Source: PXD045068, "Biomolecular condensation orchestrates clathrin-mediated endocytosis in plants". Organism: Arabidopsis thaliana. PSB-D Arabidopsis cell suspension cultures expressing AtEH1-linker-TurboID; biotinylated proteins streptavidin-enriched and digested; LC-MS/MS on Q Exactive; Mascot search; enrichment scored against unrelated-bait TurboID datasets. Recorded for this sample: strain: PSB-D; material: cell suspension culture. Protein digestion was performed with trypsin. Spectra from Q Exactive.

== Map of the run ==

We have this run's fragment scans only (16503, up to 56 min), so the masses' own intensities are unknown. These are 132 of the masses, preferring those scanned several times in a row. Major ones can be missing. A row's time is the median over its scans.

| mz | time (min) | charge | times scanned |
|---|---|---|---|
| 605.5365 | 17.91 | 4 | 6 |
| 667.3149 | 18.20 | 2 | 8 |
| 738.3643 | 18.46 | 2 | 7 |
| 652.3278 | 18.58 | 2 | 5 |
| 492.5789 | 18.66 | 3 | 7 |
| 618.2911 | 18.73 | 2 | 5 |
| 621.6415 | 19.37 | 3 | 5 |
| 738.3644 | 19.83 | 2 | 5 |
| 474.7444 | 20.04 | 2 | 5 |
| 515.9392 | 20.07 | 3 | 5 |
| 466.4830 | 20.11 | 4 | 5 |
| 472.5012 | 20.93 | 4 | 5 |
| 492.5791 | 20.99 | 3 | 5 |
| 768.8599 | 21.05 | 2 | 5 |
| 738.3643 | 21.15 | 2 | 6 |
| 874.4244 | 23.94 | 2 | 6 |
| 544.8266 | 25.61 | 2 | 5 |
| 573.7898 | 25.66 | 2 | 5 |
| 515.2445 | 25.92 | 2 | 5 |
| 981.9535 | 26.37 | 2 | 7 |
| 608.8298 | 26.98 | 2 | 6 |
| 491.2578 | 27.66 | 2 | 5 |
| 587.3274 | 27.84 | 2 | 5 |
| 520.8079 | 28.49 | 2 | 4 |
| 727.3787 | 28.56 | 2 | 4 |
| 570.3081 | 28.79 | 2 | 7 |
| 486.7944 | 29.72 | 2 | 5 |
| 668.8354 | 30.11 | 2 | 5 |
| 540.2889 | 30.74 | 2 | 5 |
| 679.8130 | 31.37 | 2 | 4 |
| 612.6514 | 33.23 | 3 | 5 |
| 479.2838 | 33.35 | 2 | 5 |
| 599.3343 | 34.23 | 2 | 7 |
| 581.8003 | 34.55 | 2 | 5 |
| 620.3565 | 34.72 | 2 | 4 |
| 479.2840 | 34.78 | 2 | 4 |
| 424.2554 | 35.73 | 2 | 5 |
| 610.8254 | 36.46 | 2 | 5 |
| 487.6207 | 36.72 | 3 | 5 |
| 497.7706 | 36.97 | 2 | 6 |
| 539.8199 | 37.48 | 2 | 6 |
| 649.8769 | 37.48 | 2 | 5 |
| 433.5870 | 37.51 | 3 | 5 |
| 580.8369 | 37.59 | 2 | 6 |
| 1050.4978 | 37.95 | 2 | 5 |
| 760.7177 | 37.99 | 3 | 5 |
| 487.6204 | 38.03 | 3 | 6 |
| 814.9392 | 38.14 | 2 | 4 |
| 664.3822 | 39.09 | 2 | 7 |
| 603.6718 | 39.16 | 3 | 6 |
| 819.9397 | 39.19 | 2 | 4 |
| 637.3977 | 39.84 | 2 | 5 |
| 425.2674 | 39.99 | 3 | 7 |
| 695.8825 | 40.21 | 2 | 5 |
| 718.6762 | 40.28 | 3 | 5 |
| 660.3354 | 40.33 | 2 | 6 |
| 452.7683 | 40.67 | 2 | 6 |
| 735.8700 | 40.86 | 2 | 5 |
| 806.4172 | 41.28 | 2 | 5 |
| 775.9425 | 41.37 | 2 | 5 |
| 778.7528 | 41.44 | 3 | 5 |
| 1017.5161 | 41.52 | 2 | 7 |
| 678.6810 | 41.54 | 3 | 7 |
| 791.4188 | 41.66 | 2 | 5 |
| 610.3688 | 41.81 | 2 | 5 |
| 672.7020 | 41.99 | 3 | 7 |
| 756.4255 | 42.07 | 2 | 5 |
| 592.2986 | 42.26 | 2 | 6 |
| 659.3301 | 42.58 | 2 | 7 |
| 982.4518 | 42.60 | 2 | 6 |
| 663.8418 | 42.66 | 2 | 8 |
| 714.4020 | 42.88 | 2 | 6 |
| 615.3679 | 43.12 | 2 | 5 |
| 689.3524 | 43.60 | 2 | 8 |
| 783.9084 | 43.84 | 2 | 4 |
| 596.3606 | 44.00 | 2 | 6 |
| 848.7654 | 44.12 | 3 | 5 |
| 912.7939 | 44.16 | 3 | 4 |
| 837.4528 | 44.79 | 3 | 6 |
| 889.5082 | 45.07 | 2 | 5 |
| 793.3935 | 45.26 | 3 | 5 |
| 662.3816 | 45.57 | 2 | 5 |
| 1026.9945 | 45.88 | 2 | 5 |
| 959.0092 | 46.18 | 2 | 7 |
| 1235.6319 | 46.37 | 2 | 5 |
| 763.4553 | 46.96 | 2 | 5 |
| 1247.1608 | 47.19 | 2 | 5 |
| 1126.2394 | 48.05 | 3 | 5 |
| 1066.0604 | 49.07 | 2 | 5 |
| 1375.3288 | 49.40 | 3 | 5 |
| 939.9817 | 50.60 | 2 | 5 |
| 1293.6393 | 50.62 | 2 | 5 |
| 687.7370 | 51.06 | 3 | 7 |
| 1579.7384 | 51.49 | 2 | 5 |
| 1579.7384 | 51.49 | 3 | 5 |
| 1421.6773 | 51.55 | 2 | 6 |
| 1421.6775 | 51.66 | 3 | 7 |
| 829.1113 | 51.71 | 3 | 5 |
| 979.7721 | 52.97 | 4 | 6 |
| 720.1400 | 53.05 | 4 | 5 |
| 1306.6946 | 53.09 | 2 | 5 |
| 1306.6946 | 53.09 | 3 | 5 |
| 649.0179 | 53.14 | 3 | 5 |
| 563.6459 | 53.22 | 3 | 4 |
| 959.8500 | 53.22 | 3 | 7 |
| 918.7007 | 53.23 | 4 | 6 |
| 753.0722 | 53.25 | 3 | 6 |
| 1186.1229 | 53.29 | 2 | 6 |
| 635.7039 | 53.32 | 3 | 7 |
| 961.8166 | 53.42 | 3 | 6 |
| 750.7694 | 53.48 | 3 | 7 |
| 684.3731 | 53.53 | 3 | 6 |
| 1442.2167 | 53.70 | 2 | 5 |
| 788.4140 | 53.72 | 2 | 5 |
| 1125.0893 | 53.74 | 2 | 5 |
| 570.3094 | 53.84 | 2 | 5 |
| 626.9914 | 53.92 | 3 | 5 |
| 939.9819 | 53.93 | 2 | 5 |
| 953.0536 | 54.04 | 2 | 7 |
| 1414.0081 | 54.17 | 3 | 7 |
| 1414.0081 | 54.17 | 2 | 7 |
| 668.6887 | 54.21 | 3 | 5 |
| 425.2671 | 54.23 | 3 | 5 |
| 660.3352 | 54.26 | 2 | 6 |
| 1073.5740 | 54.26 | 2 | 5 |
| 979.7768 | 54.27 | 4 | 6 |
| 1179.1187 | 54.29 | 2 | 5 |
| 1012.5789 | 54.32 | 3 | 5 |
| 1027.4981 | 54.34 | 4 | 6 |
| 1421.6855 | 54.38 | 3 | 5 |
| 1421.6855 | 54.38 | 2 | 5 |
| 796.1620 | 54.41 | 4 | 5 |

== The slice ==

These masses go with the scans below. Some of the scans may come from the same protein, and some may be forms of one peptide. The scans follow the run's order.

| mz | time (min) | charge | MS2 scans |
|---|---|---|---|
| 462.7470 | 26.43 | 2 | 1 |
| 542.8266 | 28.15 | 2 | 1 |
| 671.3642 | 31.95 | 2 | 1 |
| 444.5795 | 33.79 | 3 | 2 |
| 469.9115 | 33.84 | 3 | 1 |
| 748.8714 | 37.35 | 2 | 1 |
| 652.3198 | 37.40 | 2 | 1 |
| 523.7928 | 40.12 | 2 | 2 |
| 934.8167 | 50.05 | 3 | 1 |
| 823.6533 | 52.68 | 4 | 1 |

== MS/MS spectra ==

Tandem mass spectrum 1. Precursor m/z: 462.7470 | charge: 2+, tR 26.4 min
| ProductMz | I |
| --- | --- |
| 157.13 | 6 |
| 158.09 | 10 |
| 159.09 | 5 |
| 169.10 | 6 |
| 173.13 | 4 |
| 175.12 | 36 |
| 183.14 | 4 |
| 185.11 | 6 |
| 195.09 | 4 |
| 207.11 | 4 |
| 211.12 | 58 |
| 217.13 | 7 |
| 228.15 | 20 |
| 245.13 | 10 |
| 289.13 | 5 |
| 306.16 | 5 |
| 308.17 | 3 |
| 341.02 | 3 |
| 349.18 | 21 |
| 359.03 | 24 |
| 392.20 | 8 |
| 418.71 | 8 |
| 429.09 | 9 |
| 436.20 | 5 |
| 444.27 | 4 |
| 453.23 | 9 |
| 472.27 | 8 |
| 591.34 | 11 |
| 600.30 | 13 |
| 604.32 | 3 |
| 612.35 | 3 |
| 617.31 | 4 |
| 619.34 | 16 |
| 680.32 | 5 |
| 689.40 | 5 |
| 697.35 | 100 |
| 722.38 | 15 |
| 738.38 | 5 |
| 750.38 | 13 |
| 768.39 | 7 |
First choice: ARPFFMR
Estimated confidence: 99%
Source protein: Amidophosphoribosyltransferase 1, chloroplastic (ASE1, Q9SI61) (or a close relative)
Peak labels: 158.09 = y1-NH3 | 175.12 = y1 | 211.12 = b2-NH3 | 217.13 = int PF-CO | 228.15 = b2 | 245.13 = int PF | 289.13 = y2-NH3 | 306.16 = y2 | 308.17 = b3-NH3 | 349.18 = y5²⁺ | 392.20 = int PFF | 418.71 = y6-NH3²⁺ | 436.20 = y3-NH3 | 444.27 = a4 | 453.23 = y3 | 472.27 = b4 | 591.34 = a5 | 600.30 = y4 | 619.34 = b5 | 680.32 = y5-NH3 | 697.35 = y5 | 722.38 = a6 | 750.38 = b6

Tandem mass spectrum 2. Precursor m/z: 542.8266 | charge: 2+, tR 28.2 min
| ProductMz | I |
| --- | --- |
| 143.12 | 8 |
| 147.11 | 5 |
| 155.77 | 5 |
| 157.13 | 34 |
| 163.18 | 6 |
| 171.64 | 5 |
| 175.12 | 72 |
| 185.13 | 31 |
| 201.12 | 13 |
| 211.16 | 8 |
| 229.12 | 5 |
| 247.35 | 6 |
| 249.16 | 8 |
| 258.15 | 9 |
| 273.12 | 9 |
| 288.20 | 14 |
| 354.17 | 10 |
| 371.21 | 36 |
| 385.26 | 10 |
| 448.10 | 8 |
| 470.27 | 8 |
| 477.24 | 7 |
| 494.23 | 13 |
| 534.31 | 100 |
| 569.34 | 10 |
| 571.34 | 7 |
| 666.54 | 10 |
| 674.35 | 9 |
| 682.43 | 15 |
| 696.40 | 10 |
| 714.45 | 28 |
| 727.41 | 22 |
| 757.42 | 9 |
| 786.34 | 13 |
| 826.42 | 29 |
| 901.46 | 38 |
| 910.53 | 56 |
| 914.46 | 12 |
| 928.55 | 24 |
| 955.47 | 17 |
First choice: RVDVVLLDR
Estimated confidence: 99%
Source protein: a variant or close relative of Protein prenylyltransferase superfamily protein (MJG14.18, F4K5W3)
Peak labels: 175.12 = y1 | 201.12 = int LD-CO | 229.12 = int LD | 273.12 = y2-NH3 | 354.17 = b3-NH3 | 371.21 = b3 | 470.27 = b4 | 534.31 = p-NH3²⁺ | 569.34 = b5 | 682.43 = b6 | 714.45 = y6 | 910.53 = b8 | 928.55 = y8

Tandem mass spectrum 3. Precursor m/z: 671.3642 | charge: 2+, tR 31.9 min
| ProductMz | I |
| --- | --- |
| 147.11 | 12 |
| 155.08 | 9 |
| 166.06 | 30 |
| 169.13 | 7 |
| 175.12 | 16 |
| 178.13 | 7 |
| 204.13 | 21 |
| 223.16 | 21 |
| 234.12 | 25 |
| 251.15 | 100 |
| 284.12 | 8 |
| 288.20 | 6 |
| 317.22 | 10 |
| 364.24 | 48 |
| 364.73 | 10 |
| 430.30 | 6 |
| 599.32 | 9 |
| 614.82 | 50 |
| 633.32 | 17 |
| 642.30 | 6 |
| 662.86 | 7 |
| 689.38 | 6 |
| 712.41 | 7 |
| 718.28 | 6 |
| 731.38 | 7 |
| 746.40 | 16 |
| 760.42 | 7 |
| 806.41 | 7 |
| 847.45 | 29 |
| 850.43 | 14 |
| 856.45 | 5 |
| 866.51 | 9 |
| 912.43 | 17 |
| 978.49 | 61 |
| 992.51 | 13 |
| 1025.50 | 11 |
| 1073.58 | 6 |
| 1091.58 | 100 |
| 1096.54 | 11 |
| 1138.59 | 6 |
First choice: IHLMSAGSDLLGK
Estimated confidence: 99%
Source protein: Protein prenylyltransferase superfamily protein (MJG14.18, F4K5W3)
Peak labels: 147.11 = y1 | 204.13 = y2 | 223.16 = a2 | 251.15 = b2 | 317.22 = y3 | 364.24 = b3 | 430.30 = y4 | 614.82 = y12²⁺ | 662.86 = p-NH3²⁺ | 689.38 = y7 | 760.42 = y8 | 847.45 = y9 | 912.43 = b9 | 978.49 = y10 | 1025.50 = b10 | 1091.58 = y11 | 1138.59 = b11

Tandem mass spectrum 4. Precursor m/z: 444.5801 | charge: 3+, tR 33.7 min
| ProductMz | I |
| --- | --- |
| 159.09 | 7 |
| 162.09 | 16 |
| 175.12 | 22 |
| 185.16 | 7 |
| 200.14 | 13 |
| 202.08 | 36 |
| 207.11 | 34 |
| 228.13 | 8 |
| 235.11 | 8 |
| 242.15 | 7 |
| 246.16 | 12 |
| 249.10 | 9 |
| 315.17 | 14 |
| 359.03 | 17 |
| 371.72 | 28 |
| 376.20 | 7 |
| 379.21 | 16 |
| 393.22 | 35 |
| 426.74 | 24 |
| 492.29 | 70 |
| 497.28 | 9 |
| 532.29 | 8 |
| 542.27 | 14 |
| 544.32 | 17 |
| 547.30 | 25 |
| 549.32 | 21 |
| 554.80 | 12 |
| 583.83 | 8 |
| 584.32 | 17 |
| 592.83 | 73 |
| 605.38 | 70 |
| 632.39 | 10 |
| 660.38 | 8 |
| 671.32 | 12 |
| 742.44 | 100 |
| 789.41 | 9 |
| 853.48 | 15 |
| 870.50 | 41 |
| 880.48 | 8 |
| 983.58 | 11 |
First choice: FSNLQHLVFAR
Estimated confidence: 99%
Source protein: Protein prenylyltransferase superfamily protein (MJG14.18, F4K5W3)
Peak labels: 175.12 = y1 | 200.14 = int NL-CO | 202.08 = int SN | 207.11 = a2 | 228.13 = int NL | 235.11 = b2 | 242.15 = int LQ | 246.16 = y2 | 315.17 = int SNL | 371.72 = y6²⁺ | 376.20 = y3-NH3 | 379.21 = int LQH | 393.22 = y3 | 492.29 = y4 | 497.28 = int HLVF | 549.32 = y9²⁺ | 583.83 = y10-H2O²⁺ | 584.32 = y10-NH3²⁺ | 592.83 = y10²⁺ | 605.38 = y5 | 742.44 = y6 | 853.48 = y7-NH3 | 870.50 = y7 | 983.58 = y8

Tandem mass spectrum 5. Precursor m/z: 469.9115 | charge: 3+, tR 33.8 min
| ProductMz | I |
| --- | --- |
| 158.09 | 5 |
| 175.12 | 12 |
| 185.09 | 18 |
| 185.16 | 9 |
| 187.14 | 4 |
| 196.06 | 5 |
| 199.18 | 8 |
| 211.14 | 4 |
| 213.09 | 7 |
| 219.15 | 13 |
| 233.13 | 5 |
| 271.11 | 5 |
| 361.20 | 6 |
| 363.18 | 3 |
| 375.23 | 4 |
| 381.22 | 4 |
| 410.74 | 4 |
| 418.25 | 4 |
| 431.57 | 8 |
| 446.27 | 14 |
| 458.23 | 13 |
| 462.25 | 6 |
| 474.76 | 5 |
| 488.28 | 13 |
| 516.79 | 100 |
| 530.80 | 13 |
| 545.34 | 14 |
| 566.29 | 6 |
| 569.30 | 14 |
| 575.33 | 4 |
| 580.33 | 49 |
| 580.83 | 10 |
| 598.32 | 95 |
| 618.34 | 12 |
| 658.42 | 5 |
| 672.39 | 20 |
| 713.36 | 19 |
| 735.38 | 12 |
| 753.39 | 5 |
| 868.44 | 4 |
First choice: DPYGFRPLVMGR
Estimated confidence: 99%
Source protein: Amidophosphoribosyltransferase 1, chloroplastic (ASE1, Q9SI61)
Peak labels: 158.09 = y1-NH3 | 175.12 = y1 | 185.09 = a2 | 211.14 = int PL | 213.09 = b2 | 361.20 = int GFR | 363.18 = y3 | 431.57 = y11³⁺ | 462.25 = y4 | 488.28 = y8²⁺ | 516.79 = y9²⁺ | 575.33 = y5 | 598.32 = y10²⁺ | 672.39 = y6

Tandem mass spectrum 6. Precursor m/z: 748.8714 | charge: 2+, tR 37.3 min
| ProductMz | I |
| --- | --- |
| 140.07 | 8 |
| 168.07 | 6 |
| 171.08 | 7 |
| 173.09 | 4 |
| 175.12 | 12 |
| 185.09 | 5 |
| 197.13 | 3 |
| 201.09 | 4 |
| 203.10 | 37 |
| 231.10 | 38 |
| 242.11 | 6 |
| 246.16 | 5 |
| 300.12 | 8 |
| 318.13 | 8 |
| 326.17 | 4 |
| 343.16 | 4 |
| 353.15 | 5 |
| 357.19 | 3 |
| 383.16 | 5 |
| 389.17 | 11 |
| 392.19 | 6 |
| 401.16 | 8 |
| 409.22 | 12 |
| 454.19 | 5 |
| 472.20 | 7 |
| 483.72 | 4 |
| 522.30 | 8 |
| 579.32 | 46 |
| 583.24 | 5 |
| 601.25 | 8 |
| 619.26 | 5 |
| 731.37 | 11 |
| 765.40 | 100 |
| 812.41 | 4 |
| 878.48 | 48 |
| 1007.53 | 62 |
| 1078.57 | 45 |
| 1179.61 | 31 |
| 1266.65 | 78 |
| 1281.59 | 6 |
First choice: TESTAEIWGLYAR
Estimated confidence: 99%
Source protein: a variant or close relative of Protein prenylyltransferase superfamily protein (MJG14.18, F4K5W3)
Peak labels: 173.09 = int TA | 175.12 = y1 | 201.09 = int AE | 203.10 = a2 | 231.10 = b2 | 246.16 = y2 | 300.12 = b3-H2O | 318.13 = b3 | 357.19 = int IWG | 389.17 = int ESTA | 392.19 = y3-NH3 | 401.16 = b4-H2O | 409.22 = y3 | 472.20 = b5-H2O | 522.30 = y4 | 579.32 = y5 | 601.25 = b6-H2O | 619.26 = b6 | 765.40 = y6 | 878.48 = y7 | 1007.53 = y8 | 1078.57 = y9 | 1179.61 = y10 | 1266.65 = y11

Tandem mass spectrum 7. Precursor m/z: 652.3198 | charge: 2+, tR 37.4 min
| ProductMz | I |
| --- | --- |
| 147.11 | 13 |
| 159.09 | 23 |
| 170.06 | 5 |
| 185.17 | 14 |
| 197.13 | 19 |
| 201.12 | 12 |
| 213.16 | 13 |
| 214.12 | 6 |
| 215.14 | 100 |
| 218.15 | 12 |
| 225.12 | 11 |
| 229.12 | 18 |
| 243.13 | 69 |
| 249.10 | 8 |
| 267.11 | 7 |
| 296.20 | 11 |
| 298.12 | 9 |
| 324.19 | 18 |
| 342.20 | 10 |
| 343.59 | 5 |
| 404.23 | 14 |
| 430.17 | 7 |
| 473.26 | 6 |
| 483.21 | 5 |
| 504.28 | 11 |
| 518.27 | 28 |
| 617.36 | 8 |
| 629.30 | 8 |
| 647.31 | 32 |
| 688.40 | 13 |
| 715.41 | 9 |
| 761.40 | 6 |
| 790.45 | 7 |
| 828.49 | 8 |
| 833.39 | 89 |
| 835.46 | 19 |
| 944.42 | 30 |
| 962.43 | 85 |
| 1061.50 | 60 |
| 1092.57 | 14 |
First choice: ELVEWENWAK
Estimated confidence: 99%
Source protein: Protein prenylyltransferase superfamily protein (MJG14.18, F4K5W3)
Peak labels: 147.11 = y1 | 159.09 = W immonium | 185.17 = int LV-CO | 201.12 = y2-NH3 | 213.16 = int LV | 215.14 = a2 | 218.15 = y2 | 225.12 = b2-H2O | 229.12 = int VE | 243.13 = b2 | 324.19 = b3-H2O | 342.20 = b3 | 404.23 = y3 | 430.17 = int WEN | 518.27 = y4 | 629.30 = y5-H2O | 647.31 = y5 | 833.39 = y6 | 944.42 = y7-H2O | 962.43 = y7 | 1061.50 = y8

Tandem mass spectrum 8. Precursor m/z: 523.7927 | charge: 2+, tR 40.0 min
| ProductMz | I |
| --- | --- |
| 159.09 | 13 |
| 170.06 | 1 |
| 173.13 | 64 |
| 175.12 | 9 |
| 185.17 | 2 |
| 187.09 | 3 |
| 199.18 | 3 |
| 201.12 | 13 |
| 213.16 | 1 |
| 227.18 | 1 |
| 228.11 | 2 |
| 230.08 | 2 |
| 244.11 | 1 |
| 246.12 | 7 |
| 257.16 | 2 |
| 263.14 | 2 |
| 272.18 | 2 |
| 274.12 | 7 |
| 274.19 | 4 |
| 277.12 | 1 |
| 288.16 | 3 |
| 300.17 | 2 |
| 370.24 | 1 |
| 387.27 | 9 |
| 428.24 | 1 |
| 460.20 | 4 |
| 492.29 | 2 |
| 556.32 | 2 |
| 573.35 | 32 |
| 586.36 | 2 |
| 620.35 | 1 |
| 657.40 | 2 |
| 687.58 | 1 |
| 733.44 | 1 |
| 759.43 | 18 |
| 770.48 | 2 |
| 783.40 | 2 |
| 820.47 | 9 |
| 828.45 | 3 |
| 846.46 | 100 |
First choice: SISWWLVR
Estimated confidence: 99%
Source protein: Protein prenylyltransferase superfamily protein (MJG14.18, F4K5W3)
Peak labels: 159.09 = W immonium | 173.13 = a2 | 175.12 = y1 | 185.17 = int LV-CO | 201.12 = b2 | 213.16 = int LV | 246.12 = int SW-CO | 257.16 = y2-NH3 | 272.18 = int WL-CO | 274.12 = int SW | 274.19 = y2 | 288.16 = b3 | 300.17 = int WL | 370.24 = y3-NH3 | 387.27 = y3 | 460.20 = int SWW | 556.32 = y4-NH3 | 573.35 = y4 | 759.43 = y5 | 828.45 = y6-H2O | 846.46 = y6

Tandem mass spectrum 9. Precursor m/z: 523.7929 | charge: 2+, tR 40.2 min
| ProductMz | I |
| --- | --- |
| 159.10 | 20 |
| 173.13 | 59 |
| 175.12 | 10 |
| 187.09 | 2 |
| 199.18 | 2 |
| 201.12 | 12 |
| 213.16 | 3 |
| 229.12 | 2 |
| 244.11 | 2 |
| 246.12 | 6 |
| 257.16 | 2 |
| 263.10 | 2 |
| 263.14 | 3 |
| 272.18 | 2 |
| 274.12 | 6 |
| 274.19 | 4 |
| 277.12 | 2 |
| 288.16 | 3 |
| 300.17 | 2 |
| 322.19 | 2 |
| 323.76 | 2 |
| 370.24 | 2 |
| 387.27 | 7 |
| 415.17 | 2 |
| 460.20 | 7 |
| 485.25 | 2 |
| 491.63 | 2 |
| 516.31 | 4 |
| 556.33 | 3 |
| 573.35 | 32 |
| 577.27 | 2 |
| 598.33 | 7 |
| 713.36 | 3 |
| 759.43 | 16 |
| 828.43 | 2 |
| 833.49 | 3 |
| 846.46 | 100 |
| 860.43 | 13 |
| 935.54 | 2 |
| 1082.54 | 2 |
Same precursor as scan 8 and at about the same time. Shared peaks include scan 8's b2, b3, y1, y2, y3, y4, y5 and y6.
First choice: SISWWLVR
Estimated confidence: 99%
Source protein: Protein prenylyltransferase superfamily protein (MJG14.18, F4K5W3)
Peak labels: 173.13 = a2 | 175.12 = y1 | 201.12 = b2 | 213.16 = int LV | 246.12 = int SW-CO | 257.16 = y2-NH3 | 272.18 = int WL-CO | 274.12 = int SW | 274.19 = y2 | 288.16 = b3 | 300.17 = int WL | 370.24 = y3-NH3 | 387.27 = y3 | 460.20 = int SWW | 556.33 = y4-NH3 | 573.35 = y4 | 759.43 = y5 | 846.46 = y6

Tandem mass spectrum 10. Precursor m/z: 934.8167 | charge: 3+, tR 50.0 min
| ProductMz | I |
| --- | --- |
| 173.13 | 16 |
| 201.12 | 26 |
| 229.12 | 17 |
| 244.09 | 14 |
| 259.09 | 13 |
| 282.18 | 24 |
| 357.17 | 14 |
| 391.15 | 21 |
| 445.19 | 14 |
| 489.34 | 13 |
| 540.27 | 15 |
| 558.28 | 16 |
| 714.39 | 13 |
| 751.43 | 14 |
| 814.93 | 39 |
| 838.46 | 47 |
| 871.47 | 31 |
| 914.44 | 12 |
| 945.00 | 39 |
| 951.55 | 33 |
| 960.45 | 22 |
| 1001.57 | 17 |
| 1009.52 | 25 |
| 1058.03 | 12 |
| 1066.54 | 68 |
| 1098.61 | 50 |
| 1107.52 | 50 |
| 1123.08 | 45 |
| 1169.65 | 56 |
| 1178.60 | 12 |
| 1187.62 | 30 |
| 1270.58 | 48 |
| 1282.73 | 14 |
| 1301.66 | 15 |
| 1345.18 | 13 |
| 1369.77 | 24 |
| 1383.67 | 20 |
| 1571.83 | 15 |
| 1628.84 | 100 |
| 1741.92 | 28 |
First choice: LSVEEINEFIGSDSLAFLSFDTLKK
Estimated confidence: 99%
Source protein: Amidophosphoribosyltransferase 1, chloroplastic (ASE1, Q9SI61)
Peak labels: 173.13 = a2 | 201.12 = b2 | 229.12 = int VE | 244.09 = int NE | 259.09 = int EE | 282.18 = b3-H2O | 357.17 = int EIN | 445.19 = int SVEE | 489.34 = y4 | 540.27 = b5-H2O | 558.28 = b5 | 751.43 = y6 | 814.93 = y15²⁺ | 838.46 = y7 | 871.47 = y16²⁺ | 914.44 = b8 | 945.00 = y17²⁺ | 951.55 = y8 | 1009.52 = y18²⁺ | 1058.03 = y19-NH3²⁺ | 1066.54 = y19²⁺ | 1098.61 = y9 | 1123.08 = y20²⁺ | 1169.65 = y10 | 1178.60 = y21-H2O²⁺ | 1187.62 = y21²⁺ | 1282.73 = y11 | 1301.66 = y23²⁺ | 1345.18 = y24²⁺ | 1369.77 = y12 | 1571.83 = y14 | 1628.84 = y15 | 1741.92 = y16

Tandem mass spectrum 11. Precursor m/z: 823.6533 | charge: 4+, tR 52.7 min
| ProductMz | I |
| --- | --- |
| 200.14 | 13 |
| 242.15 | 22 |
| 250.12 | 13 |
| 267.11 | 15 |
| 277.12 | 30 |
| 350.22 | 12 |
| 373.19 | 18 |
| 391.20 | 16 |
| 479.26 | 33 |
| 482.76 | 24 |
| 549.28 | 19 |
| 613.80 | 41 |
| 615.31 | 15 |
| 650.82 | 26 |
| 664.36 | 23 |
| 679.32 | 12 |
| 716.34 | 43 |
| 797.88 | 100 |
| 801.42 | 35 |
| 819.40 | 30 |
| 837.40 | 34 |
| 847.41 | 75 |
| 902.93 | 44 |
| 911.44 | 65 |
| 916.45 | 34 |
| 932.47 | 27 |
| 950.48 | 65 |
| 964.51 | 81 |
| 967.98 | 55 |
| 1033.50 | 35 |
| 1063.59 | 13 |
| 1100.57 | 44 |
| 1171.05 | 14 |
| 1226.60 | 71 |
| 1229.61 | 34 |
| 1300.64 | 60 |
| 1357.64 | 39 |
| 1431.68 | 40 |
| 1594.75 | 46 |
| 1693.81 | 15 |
First choice: VLHEPSSSLFEMLQVYMAEALDHFGALEK
Estimated confidence: 99%
Source protein: Protein prenylyltransferase superfamily protein (MJG14.18, F4K5W3)
Peak labels: 242.15 = int LQ | 277.12 = int FE | 350.22 = b3 | 373.19 = int MLQ | 391.20 = int QVY | 479.26 = b4 | 549.28 = b10²⁺ | 613.80 = b11²⁺ | 615.31 = y11²⁺ | 650.82 = y12²⁺ | 664.36 = y6 | 679.32 = b12²⁺ | 716.34 = y13²⁺ | 797.88 = y14²⁺ | 801.42 = y7 | 819.40 = p-NH3⁴⁺ | 837.40 = b8 | 847.41 = y15²⁺ | 902.93 = y16-NH3²⁺ | 911.44 = y16²⁺ | 916.45 = y8 | 932.47 = b9-H2O | 950.48 = b9 | 967.98 = y17²⁺ | 1033.50 = y18²⁺ | 1100.57 = y10 | 1226.60 = b11 | 1229.61 = y11 | 1300.64 = y12 | 1357.64 = b12 | 1431.68 = y13 | 1594.75 = y14 | 1693.81 = y15

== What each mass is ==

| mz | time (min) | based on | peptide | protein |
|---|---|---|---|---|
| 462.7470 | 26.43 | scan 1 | ARPFFMR | ASE1 (or a close relative) |
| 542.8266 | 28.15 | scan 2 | RVDVVLLDR | a variant or close relative of MJG14.18 |
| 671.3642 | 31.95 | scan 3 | IHLMSAGSDLLGK | MJG14.18 |
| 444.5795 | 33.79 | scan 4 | FSNLQHLVFAR | MJG14.18 |
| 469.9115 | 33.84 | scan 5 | DPYGFRPLVMGR | ASE1 |
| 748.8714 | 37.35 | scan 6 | TESTAEIWGLYAR | a variant or close relative of MJG14.18 |
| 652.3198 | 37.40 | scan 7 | ELVEWENWAK | MJG14.18 |
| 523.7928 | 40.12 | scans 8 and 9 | SISWWLVR | MJG14.18 |
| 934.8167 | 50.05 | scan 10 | LSVEEINEFIGSDSLAFLSFDTLKK | ASE1 |
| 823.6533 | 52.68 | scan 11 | VLHEPSSSLFEMLQVYMAEALDHFGALEK | MJG14.18 |

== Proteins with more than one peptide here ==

- Scans 1, 5 and 10: 3 peptides of Amidophosphoribosyltransferase 1, chloroplastic (ASE1, Q9SI61). These scans cover residues 230-236, 263-274 and 490-514 of its 566 residues. 1 of the peptides could also come from a close relative.
- Scans 2, 3, 4, 6, 7, 8, 9 and 11: 7 peptides of Protein prenylyltransferase superfamily protein (MJG14.18, F4K5W3) or of its close relatives.